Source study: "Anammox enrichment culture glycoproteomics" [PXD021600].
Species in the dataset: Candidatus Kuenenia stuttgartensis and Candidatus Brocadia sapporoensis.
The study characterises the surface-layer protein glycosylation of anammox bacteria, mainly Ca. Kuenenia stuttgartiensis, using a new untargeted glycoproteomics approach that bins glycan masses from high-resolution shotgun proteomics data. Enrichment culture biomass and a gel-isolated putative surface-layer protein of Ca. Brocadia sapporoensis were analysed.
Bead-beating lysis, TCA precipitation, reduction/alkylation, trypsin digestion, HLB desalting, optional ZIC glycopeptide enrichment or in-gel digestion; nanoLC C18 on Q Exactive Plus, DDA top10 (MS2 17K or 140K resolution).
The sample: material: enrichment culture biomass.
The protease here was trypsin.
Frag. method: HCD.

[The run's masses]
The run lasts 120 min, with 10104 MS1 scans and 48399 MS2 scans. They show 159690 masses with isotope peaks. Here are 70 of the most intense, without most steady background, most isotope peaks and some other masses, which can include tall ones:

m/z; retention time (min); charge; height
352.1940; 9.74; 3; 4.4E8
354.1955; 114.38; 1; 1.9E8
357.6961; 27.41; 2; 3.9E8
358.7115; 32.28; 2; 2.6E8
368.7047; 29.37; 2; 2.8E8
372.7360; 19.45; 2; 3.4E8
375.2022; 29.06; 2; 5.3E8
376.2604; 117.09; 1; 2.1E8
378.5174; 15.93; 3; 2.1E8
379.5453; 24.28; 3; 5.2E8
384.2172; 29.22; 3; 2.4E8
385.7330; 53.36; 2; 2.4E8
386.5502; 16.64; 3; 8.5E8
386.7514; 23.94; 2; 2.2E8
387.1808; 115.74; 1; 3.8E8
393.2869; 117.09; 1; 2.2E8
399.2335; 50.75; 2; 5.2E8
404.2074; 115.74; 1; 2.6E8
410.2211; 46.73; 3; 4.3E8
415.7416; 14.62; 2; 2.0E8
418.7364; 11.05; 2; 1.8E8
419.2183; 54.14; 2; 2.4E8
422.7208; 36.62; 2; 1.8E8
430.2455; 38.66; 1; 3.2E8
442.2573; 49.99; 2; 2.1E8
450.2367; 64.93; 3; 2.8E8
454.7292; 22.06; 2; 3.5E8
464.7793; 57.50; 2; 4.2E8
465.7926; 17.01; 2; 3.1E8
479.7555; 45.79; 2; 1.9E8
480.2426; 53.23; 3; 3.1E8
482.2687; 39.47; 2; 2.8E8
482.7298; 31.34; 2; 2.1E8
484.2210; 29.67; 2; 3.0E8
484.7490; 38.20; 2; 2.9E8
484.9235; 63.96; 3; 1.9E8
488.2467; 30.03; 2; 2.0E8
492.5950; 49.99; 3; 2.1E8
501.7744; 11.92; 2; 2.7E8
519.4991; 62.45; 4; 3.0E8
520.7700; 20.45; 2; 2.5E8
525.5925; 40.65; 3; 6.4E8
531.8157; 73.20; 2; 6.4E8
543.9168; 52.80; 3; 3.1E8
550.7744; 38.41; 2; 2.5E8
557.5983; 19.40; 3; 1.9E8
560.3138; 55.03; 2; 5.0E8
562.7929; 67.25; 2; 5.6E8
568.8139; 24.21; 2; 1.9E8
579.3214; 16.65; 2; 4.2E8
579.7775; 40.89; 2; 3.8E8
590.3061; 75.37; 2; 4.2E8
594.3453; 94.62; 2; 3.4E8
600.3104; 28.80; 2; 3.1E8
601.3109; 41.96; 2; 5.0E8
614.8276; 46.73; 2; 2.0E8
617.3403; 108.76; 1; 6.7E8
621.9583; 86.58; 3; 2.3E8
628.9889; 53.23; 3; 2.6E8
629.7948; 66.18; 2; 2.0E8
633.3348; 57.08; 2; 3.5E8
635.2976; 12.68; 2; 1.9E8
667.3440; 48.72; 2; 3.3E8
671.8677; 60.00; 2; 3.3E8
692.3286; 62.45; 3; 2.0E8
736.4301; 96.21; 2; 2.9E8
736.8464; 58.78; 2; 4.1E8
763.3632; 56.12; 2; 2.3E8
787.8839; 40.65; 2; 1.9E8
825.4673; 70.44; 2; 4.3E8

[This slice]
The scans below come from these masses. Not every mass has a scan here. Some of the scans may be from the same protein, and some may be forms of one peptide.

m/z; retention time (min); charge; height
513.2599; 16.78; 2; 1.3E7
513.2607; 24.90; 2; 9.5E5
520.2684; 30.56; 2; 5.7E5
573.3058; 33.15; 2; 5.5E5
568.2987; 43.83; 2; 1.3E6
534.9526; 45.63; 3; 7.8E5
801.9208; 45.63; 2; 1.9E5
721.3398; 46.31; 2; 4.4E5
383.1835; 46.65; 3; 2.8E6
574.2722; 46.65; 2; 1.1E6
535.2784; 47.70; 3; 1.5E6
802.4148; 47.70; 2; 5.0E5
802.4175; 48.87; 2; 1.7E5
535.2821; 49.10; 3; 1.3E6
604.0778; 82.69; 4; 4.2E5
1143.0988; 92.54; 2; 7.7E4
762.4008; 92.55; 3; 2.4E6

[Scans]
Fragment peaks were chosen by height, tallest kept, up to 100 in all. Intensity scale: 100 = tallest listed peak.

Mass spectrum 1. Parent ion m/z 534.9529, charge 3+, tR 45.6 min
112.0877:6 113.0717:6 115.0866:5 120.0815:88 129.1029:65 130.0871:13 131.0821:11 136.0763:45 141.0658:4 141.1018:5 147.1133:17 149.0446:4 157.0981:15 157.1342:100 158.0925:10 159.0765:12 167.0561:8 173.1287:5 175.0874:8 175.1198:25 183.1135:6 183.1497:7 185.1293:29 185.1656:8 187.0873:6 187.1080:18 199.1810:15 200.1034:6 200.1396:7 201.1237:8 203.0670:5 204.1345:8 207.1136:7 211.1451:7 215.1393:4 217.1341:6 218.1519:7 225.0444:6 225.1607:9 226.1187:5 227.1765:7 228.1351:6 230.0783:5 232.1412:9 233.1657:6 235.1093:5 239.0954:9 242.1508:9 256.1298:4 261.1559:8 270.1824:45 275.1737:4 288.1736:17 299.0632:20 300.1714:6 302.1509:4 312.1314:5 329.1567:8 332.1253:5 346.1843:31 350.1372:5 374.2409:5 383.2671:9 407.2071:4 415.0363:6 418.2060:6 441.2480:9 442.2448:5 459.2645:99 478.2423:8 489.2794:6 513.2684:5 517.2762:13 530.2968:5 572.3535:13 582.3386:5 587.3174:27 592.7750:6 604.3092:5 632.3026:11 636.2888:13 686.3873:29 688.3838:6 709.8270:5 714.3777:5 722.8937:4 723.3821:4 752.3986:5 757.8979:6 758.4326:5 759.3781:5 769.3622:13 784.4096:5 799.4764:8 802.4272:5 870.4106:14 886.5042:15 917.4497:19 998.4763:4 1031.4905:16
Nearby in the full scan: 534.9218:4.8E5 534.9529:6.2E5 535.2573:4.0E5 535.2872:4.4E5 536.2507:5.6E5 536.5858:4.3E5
Leading candidate: ASYRPLNDNIINGR
Posterior probability: 0.99
Other possibilities: -
Protein: Carbon monoxide dehydrogenase (acsA, Q1PYY8, Kuenenia stuttgartiensis)
Peaks accounted for: 112.09: immonium R-17, 131.08: a2, 136.08: immonium Y, 141.07: b2-18, 158.09: y1-17, 159.08: b2, 175.12: y1, 232.14: y2, 329.16: y3-17, 346.18: y3, 407.21: SYR internal, 442.24: y4-17, 459.26: y4, 478.24: b4, 572.35: y5, 686.39: y6, 688.38: b6, 714.38: y12-17^2+, 722.89: y12^2+, 757.90: y13-17^2+, 784.41: b7-18, 802.43: b7, 917.45: b8, 1031.49: b9
Looks chimeric with: GVLLVGAPGTGK/2 at m/z 534.83, with 147.11: y1, 157.10: b2, 204.13: y2, 270.18: b3, 383.27: b4, 530.30: y6, 587.32: y7

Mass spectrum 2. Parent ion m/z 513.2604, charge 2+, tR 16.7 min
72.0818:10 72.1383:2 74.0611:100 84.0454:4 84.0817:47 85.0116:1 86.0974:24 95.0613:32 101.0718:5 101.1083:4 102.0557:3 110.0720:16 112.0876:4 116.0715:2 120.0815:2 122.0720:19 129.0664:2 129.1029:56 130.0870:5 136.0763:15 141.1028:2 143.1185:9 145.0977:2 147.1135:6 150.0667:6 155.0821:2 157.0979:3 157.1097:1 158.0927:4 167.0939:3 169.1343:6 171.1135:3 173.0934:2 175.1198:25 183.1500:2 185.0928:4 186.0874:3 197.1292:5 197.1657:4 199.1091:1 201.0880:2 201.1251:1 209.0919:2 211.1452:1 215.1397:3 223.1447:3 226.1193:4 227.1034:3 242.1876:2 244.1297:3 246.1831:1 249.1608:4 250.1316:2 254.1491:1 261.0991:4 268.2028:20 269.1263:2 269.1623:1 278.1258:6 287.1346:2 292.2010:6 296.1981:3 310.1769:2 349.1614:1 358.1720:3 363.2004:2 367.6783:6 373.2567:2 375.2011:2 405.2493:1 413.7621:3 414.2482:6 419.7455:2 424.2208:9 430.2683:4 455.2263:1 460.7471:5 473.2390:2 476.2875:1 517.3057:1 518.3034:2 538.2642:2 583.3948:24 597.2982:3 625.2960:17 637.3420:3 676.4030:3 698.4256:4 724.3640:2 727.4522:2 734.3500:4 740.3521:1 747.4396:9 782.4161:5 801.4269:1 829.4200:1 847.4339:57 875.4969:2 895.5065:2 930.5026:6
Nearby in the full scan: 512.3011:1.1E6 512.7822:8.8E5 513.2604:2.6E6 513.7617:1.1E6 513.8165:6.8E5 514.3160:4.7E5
Leading candidate: KLYDMAER
Posterior probability: 0.60
Other possibilities: another sequence or form [0.40]
Protein: Carbon monoxide dehydrogenase (acsA, Q1PYY8, Kuenenia stuttgartiensis), if the peptide is right
Peaks accounted for: 84.05: immonium E-18, 84.08: immonium K-17, 86.10: immonium L/I, 101.11: a1, 102.06: immonium E, 112.09: immonium R-17, 136.08: immonium Y, 157.11: y1-18, 158.09: y1-17, 175.12: y1, 242.19: b2, 287.13: y2-17, 358.17: y3-17, 375.20: y3, 405.25: b3

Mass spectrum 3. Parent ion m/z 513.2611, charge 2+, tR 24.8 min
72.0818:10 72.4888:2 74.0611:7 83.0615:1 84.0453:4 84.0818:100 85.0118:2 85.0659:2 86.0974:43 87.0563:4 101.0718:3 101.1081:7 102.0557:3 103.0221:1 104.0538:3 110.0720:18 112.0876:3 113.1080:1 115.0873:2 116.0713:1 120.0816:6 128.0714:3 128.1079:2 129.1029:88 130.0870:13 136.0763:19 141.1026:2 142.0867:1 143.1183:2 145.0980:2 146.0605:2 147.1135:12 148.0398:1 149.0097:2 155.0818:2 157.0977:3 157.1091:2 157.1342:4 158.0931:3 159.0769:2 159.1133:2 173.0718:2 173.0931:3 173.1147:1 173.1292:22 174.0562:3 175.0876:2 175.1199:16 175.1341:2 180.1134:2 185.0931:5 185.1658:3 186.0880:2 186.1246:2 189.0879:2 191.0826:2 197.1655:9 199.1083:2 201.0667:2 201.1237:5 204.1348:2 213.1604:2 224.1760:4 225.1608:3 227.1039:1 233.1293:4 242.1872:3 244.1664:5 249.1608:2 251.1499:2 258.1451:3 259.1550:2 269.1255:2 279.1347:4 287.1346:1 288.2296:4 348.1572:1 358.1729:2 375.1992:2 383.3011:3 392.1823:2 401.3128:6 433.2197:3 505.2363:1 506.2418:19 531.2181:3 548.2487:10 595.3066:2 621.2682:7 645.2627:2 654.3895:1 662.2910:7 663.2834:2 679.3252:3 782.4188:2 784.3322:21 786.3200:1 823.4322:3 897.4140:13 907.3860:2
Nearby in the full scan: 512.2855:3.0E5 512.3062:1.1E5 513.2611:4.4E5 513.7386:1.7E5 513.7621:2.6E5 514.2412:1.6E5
Leading candidate: KLYDMAER
Posterior probability: 0.99
Other possibilities: -
Protein: Carbon monoxide dehydrogenase (acsA, Q1PYY8, Kuenenia stuttgartiensis)
Peaks accounted for: 84.05: immonium E-18, 84.08: immonium K-17, 86.10: immonium L/I, 101.11: a1, 102.06: immonium E, 104.05: immonium M, 112.09: immonium R-17, 136.08: immonium Y, 157.11: y1-18, 158.09: y1-17, 175.12: y1, 224.18: b2-18, 225.16: b2-17, 242.19: b2, 287.13: y2-17, 358.17: y3-17, 375.20: y3, 392.18: LYD internal, 506.24: y4, 621.27: y5, 784.33: y6, 897.41: y7

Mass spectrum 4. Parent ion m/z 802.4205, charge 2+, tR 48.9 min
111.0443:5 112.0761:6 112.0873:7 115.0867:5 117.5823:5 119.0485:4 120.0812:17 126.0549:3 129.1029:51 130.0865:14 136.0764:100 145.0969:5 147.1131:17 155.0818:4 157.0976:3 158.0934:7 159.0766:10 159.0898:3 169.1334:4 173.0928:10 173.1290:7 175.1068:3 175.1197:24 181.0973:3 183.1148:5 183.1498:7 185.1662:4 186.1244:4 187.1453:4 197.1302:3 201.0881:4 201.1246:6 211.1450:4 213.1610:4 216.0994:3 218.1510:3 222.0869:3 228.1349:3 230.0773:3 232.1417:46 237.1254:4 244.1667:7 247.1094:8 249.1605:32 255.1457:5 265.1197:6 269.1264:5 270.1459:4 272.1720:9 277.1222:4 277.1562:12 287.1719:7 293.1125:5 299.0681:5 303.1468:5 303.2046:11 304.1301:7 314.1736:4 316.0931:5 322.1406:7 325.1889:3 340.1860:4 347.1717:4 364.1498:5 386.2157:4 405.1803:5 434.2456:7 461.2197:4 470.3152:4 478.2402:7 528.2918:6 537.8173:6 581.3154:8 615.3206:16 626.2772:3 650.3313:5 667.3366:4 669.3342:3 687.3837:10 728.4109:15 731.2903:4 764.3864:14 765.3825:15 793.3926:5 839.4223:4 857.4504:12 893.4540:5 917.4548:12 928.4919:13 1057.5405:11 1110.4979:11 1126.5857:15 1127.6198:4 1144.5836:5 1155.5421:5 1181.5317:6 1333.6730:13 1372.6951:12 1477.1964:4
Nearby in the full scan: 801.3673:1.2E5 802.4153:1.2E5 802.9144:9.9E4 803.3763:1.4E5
Against scan 1, the neutral mass is about 0.99 Da heavier. Shared peaks include that scan's b2, b4, b8, y1 and y2. Shifted by that mass: scan 1's y3 to 347.17, y6 to 687.38.
Leading candidate: ASYRPLNDNIIN[+0.9840]GR
Posterior probability: 0.99
Other possibilities: -
Protein: Carbon monoxide dehydrogenase (acsA, Q1PYY8, Kuenenia stuttgartiensis)
Peaks accounted for: 112.09: immonium R-17, 136.08: immonium Y, 158.09: y1-17, 159.08: b2, 175.12: y1, 232.14: y2, 304.13: b3-18, 322.14: b3, 325.19: PLN internal, 347.17: y3, 461.22: b4-17, 478.24: b4, 687.38: y6, 917.45: b8, 1126.59: y10, 1144.58: b10, 1372.70: b12

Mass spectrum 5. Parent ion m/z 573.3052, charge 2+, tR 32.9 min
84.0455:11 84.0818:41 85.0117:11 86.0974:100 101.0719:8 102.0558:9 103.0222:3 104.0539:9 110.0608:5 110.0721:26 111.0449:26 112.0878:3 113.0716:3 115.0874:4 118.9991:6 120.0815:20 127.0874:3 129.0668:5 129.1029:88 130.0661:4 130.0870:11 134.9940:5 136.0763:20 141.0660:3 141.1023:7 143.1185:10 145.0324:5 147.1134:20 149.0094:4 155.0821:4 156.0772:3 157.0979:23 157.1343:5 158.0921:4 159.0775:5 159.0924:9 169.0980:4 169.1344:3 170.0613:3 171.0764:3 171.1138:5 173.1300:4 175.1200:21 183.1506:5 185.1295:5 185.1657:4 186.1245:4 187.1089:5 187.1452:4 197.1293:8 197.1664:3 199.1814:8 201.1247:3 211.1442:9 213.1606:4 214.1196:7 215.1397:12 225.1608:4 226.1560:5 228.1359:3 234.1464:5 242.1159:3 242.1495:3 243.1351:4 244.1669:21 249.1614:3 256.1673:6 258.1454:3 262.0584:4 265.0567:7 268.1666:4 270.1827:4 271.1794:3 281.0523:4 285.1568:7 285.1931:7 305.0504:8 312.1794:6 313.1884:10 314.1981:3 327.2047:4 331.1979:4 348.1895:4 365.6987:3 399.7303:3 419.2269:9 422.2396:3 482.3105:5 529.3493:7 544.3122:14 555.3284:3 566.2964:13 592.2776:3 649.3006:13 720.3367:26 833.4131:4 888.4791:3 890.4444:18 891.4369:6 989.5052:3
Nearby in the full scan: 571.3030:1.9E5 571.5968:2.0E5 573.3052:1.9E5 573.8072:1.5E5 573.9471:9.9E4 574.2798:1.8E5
Leading candidate: GVVGIAGC[+57.0215]TSPK
Posterior probability: 0.99
Other possibilities: -
Protein: Carbon monoxide dehydrogenase (acsA, Q1PYY8, Kuenenia stuttgartiensis)
Peaks accounted for: 84.08: immonium K-17, 86.10: immonium L/I, 129.10: a2, 130.09: y1-17, 147.11: y1, 157.10: b2, 226.16: y2-18, 242.15: GIA internal, 244.17: y2, 256.17: b3, 270.18: VGI internal, 285.19: a4, 313.19: b4, 331.20: y3, 592.28: y5, 649.30: y6, 720.34: y7, 890.44: y9, 989.51: y10

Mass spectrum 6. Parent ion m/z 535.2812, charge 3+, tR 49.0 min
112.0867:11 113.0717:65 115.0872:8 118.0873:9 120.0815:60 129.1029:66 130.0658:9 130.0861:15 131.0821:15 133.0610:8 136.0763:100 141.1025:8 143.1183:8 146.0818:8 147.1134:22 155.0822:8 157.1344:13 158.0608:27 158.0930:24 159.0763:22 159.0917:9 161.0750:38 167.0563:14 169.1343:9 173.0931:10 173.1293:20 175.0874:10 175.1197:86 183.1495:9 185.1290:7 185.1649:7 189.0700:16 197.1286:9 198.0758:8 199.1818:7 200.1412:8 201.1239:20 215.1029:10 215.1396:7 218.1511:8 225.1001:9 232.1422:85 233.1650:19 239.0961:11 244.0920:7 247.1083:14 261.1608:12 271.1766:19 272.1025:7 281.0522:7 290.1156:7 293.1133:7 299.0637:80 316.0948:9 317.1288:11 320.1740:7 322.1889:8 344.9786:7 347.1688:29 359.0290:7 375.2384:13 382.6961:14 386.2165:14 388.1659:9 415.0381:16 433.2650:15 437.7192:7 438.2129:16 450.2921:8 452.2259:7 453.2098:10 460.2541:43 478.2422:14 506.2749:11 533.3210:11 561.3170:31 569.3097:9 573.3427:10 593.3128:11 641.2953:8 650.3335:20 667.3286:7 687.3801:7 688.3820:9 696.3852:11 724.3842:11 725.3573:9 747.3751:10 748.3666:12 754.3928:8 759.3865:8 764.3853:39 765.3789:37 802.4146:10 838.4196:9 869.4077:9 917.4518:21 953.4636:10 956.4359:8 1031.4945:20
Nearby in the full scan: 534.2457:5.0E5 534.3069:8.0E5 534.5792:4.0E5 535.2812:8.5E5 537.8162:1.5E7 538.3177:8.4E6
The same neutral mass as scan 4, at another charge and at about the same time. The peaks in common include scan 4's b2, b4, b8, y1, y2, y3 and y6.
Leading candidate: ASYRPLNDNIIN[+0.9840]GR
Posterior probability: 0.99
Other possibilities: -
Protein: Carbon monoxide dehydrogenase (acsA, Q1PYY8, Kuenenia stuttgartiensis)
Peaks accounted for: 112.09: immonium R-17, 131.08: a2, 136.08: immonium Y, 158.09: y1-17, 159.08: b2, 175.12: y1, 232.14: y2, 347.17: y3, 460.25: y4, 478.24: b4, 573.34: y5, 687.38: y6, 688.38: b6, 802.41: b7, 917.45: b8, 1031.49: b9

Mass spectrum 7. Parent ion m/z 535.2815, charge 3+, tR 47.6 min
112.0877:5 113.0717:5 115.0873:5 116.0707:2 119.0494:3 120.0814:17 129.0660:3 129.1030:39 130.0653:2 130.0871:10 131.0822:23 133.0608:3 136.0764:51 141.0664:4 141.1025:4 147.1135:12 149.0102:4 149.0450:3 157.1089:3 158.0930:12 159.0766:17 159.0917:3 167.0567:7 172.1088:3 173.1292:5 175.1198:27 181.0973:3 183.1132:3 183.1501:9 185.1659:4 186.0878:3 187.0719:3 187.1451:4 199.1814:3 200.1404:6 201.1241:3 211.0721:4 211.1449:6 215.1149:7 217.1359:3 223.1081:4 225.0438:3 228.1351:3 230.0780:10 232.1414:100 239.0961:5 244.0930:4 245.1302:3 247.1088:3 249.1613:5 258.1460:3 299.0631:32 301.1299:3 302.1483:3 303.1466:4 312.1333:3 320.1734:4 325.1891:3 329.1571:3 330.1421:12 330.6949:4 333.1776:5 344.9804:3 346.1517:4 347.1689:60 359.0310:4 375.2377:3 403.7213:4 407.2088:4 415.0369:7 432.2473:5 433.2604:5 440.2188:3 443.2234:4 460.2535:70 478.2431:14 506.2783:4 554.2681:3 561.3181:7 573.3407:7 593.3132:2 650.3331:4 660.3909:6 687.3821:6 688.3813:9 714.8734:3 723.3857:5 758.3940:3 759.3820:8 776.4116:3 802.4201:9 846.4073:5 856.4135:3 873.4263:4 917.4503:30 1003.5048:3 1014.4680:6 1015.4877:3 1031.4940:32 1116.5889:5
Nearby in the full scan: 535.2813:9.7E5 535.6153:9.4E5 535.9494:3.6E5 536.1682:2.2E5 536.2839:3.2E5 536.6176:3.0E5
The same precursor as scan 6. Shared peaks include scan 6's b8, b9, y1, y2, y3, y4, y5 and y6.
Leading candidate: ASYRPLNDNIIN[+0.9840]GR
Posterior probability: 0.99
Other possibilities: -
Protein: Carbon monoxide dehydrogenase (acsA, Q1PYY8, Kuenenia stuttgartiensis)
Peaks accounted for: 112.09: immonium R-17, 131.08: a2, 136.08: immonium Y, 141.07: b2-18, 157.11: y1-18, 158.09: y1-17, 159.08: b2, 175.12: y1, 183.15: PL-28 internal, 200.14: LN-28 internal, 211.14: PL internal, 215.11: y2-17, 228.14: LN internal, 230.08: ND internal, 232.14: y2, 320.17: YR internal, 325.19: PLN internal, 329.16: y3-18, 330.14: y3-17, 347.17: y3, 407.21: SYR internal, 440.22: PLND internal, 443.22: y4-17, 460.25: y4, 478.24: b4, 573.34: y5, 687.38: y6, 688.38: b6, 714.87: y12-17^2+, 723.39: y12^2+, 802.42: b7, 917.45: b8, 1003.50: a9, 1014.47: b9-17, 1031.49: b9

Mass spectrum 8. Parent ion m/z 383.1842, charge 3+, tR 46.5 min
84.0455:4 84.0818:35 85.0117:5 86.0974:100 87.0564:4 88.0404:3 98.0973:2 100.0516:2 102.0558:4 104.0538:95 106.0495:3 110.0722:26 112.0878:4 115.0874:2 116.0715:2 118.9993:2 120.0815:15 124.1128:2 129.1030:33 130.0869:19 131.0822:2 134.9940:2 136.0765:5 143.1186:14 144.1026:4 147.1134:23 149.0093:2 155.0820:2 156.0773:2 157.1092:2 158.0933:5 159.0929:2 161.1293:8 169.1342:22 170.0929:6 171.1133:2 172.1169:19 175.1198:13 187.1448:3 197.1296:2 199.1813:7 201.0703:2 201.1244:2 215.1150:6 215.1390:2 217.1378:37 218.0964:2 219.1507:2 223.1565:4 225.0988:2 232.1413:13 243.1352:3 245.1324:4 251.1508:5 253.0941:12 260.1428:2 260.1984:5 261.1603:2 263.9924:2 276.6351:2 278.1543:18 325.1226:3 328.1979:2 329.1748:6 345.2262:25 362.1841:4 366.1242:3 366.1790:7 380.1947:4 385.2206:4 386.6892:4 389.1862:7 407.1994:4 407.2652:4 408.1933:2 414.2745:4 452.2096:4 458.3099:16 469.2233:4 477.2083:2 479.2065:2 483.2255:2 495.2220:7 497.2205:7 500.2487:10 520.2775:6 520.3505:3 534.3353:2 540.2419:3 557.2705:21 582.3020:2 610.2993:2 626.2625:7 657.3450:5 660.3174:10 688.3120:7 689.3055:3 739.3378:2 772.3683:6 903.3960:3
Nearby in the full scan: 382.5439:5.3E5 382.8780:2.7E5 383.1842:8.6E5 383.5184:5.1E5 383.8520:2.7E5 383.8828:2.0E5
Leading candidate: MLMDHIEMK
Posterior probability: 0.99
Other possibilities: -
Protein: Carbon monoxide dehydrogenase (acsA, Q1PYY8, Kuenenia stuttgartiensis)
Peaks accounted for: 84.05: immonium E-18, 84.08: immonium K-17, 86.10: immonium L/I, 88.04: immonium D, 102.06: immonium E, 104.05: immonium M, 110.07: immonium H, 129.10: y1-18, 130.09: y1-17, 147.11: y1, 215.14: IE-28 internal, 217.14: a2, 223.16: HI-28 internal, 225.10: DH-28 internal, 243.14: IE internal, 245.13: b2, 251.15: HI internal, 253.09: DH internal, 260.14: y2-18, 278.15: y2, 329.17: y5^2+, 362.18: HIE-18 internal, 366.18: DHI internal, 380.19: HIE internal, 386.69: y6^2+, 389.19: y3-18, 407.20: y3, 452.21: y7^2+, 495.22: DHIE internal, 497.22: LMDH internal, 520.28: y4, 657.35: y5, 772.37: y6

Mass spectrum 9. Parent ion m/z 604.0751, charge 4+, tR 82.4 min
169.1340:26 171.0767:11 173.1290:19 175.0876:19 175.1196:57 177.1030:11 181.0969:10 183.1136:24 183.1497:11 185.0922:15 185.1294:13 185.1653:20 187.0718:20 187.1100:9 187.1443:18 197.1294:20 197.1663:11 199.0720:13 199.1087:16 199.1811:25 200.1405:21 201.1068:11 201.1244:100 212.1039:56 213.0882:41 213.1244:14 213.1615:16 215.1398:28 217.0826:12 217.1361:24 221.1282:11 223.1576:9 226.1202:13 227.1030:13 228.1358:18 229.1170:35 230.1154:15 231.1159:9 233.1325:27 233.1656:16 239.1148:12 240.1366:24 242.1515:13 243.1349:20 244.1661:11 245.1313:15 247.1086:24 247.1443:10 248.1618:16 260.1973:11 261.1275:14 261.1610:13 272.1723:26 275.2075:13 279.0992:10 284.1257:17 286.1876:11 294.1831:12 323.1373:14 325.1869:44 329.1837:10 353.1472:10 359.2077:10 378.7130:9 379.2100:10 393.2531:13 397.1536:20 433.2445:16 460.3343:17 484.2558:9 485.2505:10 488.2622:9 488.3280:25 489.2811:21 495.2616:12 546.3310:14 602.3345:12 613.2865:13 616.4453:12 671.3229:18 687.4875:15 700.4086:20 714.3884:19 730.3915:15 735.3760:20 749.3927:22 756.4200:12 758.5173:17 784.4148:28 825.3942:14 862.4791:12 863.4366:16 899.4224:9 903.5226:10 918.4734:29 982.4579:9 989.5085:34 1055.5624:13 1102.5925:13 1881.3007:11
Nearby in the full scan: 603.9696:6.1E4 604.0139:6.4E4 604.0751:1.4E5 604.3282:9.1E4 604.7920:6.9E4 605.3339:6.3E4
Leading candidate: KVFIPDASEPNLIAGFSHETIK
Posterior probability: 0.75
Other possibilities: another sequence or form [0.25]
Protein: Carbon monoxide dehydrogenase (acsA, Q1PYY8, Kuenenia stuttgartiensis), if the peptide is right
Peaks accounted for: 260.20: y2, 460.33: a4, 485.25: b9-18^2+, 488.33: b4, 495.26: y9^2+, 700.41: b6, 714.39: y6, 918.47: y8, 989.51: y9, 1102.59: y10

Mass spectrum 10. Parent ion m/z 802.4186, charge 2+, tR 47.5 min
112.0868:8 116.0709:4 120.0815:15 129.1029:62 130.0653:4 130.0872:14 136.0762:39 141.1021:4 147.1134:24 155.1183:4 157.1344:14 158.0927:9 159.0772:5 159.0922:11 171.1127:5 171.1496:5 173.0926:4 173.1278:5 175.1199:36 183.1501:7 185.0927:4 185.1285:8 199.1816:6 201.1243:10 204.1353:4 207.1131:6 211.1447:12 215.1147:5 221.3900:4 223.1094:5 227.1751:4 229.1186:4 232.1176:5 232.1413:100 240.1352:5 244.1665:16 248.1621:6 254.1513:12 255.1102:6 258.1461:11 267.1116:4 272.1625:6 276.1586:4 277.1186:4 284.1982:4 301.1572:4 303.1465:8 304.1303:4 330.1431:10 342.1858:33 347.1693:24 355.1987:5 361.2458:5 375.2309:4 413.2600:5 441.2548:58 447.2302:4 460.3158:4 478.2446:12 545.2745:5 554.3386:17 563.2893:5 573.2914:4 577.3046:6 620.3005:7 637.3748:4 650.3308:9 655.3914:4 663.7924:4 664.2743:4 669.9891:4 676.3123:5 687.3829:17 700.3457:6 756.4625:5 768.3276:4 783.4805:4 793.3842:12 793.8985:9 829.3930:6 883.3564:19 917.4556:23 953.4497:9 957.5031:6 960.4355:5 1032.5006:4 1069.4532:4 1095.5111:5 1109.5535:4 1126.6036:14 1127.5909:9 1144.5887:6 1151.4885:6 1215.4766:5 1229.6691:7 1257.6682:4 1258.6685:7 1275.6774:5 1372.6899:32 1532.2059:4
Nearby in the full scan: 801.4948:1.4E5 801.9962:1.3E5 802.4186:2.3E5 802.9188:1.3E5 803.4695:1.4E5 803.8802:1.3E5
Same neutral mass as scan 7, at another charge and at about the same time. The peaks in common include scan 7's b2, b4, b8, y1, y2, y3 and y6.
Leading candidate: ASYRPLNDNIIN[+0.9840]GR
Posterior probability: 0.99
Other possibilities: -
Protein: Carbon monoxide dehydrogenase (acsA, Q1PYY8, Kuenenia stuttgartiensis)
Peaks accounted for: 112.09: immonium R-17, 136.08: immonium Y, 158.09: y1-17, 159.08: b2, 175.12: y1, 215.11: y2-17, 232.14: y2, 304.13: b3-18, 330.14: y3-17, 347.17: y3, 478.24: b4, 687.38: y6, 793.90: precursor-17^2+, 917.46: b8, 1109.55: y10-17, 1126.60: y10, 1144.59: b10, 1229.67: a11, 1257.67: b11, 1372.69: b12

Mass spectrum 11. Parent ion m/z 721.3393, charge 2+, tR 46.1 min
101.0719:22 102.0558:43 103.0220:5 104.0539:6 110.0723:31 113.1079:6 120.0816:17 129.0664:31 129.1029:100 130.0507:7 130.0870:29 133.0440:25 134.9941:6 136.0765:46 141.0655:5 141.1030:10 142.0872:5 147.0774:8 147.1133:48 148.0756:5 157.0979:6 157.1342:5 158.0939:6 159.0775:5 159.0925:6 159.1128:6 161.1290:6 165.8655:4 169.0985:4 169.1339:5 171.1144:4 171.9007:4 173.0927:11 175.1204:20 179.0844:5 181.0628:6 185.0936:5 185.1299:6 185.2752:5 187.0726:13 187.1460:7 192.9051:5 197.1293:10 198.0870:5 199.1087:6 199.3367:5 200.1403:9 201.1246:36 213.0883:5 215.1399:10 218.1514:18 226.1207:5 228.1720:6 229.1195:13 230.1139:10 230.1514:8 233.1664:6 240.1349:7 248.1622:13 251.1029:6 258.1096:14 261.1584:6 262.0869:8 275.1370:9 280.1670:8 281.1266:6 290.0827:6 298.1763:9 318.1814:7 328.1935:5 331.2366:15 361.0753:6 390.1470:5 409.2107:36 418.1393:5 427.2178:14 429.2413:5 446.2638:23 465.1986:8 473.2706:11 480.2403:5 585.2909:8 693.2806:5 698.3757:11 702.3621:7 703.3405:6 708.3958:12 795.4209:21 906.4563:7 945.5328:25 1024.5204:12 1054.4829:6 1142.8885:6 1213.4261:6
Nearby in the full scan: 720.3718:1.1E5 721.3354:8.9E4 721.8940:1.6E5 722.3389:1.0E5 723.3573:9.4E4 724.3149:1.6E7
Leading candidate: AGEC[+57.0215]TQSYVDLAK
Posterior probability: 0.99
Other possibilities: -
Protein: Carbon monoxide dehydrogenase (acsA, Q1PYY8, Kuenenia stuttgartiensis)
Peaks accounted for: 101.07: a2, 102.06: immonium E, 129.07: b2, 129.10: y1-18, 130.09: y1-17, 133.04: immonium C(cam), 136.08: immonium Y, 147.11: y1, 200.14: y2-18, 201.12: y2-17, 218.15: y2, 230.11: a3, 258.11: b3, 331.24: y3, 390.15: a4, 418.14: b4, 429.24: y4-17, 446.26: y4, 465.20: SYVD internal, 708.40: y6, 795.42: y7, 906.46: y8-17

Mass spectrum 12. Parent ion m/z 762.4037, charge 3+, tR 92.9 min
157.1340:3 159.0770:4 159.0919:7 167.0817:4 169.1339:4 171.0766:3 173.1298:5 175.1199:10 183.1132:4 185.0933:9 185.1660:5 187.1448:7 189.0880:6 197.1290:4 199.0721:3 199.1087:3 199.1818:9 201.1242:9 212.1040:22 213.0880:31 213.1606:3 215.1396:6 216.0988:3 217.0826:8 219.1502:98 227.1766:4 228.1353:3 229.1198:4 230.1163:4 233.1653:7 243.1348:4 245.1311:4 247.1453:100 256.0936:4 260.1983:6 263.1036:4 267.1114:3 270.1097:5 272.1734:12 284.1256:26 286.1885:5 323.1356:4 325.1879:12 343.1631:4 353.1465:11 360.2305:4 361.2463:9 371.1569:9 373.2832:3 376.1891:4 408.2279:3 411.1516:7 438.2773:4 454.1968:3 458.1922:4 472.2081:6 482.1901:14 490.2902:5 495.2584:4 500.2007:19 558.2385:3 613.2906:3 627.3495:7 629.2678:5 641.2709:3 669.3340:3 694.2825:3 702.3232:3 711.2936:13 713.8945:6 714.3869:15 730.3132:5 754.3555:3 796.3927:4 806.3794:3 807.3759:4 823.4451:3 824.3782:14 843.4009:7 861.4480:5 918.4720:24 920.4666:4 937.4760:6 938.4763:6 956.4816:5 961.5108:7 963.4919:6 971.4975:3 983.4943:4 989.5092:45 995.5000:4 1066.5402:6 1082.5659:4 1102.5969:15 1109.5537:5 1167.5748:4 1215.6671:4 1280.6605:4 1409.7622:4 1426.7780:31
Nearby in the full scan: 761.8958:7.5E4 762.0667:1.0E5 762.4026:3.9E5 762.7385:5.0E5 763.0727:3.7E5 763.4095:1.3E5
Leading candidate: VFIPDASEPNLIAGFSHETIK
Posterior probability: 0.99
Other possibilities: -
Protein: Carbon monoxide dehydrogenase (acsA, Q1PYY8, Kuenenia stuttgartiensis)
Peaks accounted for: 159.08: AS internal, 185.09: PD-28 internal, 187.14: TI-28 internal, 189.09: SE-28 internal, 197.13: TI-18 internal, 199.07: SE-18 internal, 199.18: LI-28 internal, 212.10: PN internal, 213.09: PD internal, 215.14: TI internal, 217.08: SE internal, 219.15: a2, 227.18: LI internal, 228.14: NL internal, 247.15: b2, 260.20: y2, 267.11: HE internal, 284.13: PDA internal, 325.19: PNL internal, 360.23: b3, 361.25: y3, 371.16: PDAS internal, 490.29: y4, 495.26: y9^2+, 500.20: PDASE internal, 627.35: y5, 713.89: y13^2+, 714.39: y6, 861.45: y7, 918.47: y8, 956.48: b9, 963.49: y18^2+, 971.50: y9-18, 989.51: y9, 1102.60: y10, 1409.76: y13-17, 1426.78: y13

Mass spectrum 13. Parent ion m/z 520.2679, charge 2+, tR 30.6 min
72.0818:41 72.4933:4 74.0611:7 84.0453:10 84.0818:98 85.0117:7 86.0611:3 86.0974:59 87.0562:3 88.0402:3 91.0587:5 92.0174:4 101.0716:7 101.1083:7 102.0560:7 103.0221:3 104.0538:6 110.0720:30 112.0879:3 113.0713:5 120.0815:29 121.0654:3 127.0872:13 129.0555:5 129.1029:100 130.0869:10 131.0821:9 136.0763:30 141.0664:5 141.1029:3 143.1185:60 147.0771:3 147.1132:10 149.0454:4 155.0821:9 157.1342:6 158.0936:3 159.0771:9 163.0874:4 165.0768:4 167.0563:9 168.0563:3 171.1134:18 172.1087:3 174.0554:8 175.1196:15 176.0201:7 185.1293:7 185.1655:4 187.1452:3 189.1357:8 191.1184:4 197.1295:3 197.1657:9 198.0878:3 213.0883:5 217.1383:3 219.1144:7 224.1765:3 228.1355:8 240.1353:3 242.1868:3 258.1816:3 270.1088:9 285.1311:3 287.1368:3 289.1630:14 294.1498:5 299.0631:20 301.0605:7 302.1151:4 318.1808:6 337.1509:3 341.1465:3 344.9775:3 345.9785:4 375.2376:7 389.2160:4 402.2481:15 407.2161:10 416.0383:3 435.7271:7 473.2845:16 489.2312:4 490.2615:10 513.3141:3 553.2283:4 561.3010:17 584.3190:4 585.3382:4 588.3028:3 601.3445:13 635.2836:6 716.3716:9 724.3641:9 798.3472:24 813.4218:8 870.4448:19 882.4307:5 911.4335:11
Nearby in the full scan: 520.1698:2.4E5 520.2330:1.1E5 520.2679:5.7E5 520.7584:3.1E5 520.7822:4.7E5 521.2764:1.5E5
Compared with scan 3, this peptide measures about 14.01 Da heavier. The peaks in common include scan 3's b2 and y1. Moved by the same mass: that scan's y3 to 389.22, y5 to 635.28, y6 to 798.35, y7 to 911.43.
Leading candidate: KLYDMAE[+14.0157]R
Posterior probability: 0.65
Other possibilities: another sequence or form [0.35]
Protein: Carbon monoxide dehydrogenase (acsA, Q1PYY8, Kuenenia stuttgartiensis), if the peptide is right
Peaks accounted for: 84.08: immonium K-17, 86.10: immonium L/I, 88.04: immonium D, 101.11: a1, 104.05: immonium M, 112.09: immonium R-17, 136.08: immonium Y, 158.09: y1-17, 175.12: y1, 224.18: b2-18, 242.19: b2, 318.18: y2, 389.22: y3, 635.28: y5, 798.35: y6, 911.43: y7

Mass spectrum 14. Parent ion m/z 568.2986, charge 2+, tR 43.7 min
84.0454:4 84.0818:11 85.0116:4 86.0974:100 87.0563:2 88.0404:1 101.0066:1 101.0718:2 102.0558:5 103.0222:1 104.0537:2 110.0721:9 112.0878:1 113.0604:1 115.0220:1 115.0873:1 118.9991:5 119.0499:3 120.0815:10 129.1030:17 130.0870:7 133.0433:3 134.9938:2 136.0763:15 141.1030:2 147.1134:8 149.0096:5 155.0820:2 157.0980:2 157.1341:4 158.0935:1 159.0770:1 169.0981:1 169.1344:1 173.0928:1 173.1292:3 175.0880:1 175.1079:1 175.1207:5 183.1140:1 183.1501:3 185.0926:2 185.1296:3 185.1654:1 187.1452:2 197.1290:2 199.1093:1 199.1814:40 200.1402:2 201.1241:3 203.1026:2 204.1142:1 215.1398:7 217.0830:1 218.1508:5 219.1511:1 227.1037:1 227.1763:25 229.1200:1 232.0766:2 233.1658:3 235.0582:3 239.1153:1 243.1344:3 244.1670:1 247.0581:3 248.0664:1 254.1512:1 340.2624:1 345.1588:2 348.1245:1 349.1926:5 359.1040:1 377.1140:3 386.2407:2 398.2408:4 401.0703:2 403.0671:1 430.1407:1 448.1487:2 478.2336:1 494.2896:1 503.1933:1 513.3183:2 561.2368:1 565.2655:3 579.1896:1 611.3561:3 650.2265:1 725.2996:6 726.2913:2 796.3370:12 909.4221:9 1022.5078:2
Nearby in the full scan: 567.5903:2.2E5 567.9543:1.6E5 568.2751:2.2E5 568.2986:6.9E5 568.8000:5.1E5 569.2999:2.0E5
Leading candidate: ILIAC[+57.0215]SEMAK
Posterior probability: 0.99
Other possibilities: -
Protein: Carbon monoxide dehydrogenase (acsA, Q1PYY8, Kuenenia stuttgartiensis)
Peaks accounted for: 84.05: immonium E-18, 84.08: immonium K-17, 86.10: immonium L/I, 102.06: immonium E, 104.05: immonium M, 129.10: y1-18, 130.09: y1-17, 133.04: immonium C(cam), 147.11: y1, 157.13: IA-28 internal, 185.13: IA internal, 199.18: a2, 200.14: y2-18, 201.12: y2-17, 217.08: SE internal, 218.15: y2, 227.18: b2, 232.08: AC[+57.0215] internal, 340.26: b3, 345.16: IAC[+57.0215] internal, 348.12: SEM internal, 349.19: y3, 359.10: C[+57.0215]SE-18 internal, 377.11: C[+57.0215]SE internal, 448.15: AC[+57.0215]SE internal, 478.23: y4, 565.27: y5, 725.30: y6, 796.34: y7, 909.42: y8, 1022.51: y9

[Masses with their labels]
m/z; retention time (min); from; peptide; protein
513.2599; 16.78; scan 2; KLYDMAER (uncertain); acsA, if the peptide is right
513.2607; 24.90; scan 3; KLYDMAER; acsA
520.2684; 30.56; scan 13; KLYDMAE[+14.0157]R (uncertain); acsA, if the peptide is right
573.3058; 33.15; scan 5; GVVGIAGC[+57.0215]TSPK; acsA
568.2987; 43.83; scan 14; ILIAC[+57.0215]SEMAK; acsA
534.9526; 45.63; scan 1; ASYRPLNDNIINGR; acsA
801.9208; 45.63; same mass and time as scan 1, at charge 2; ASYRPLNDNIINGR; acsA
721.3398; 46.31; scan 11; AGEC[+57.0215]TQSYVDLAK; acsA
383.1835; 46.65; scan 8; MLMDHIEMK; acsA
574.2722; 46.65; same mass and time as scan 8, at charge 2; MLMDHIEMK; acsA
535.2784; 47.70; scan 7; ASYRPLNDNIIN[+0.9840]GR; acsA
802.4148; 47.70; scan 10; ASYRPLNDNIIN[+0.9840]GR; acsA
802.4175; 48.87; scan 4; ASYRPLNDNIIN[+0.9840]GR; acsA
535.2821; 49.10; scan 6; ASYRPLNDNIIN[+0.9840]GR; acsA
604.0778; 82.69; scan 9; KVFIPDASEPNLIAGFSHETIK (uncertain); acsA, if the peptide is right
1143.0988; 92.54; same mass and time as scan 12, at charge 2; VFIPDASEPNLIAGFSHETIK; acsA
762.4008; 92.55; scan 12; VFIPDASEPNLIAGFSHETIK; acsA

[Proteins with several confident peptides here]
- Scans 1, 3, 4, 5, 6, 7, 8, 10, 11, 12 and 14: 7 peptides of Carbon monoxide dehydrogenase (acsA, Q1PYY8, Kuenenia stuttgartiensis). These scans cover residues 392-412, 421-434, 437-461, 522-531, 612-620 and 633-640 of its 653 residues. Scans 2, 9 and 13 may belong here too.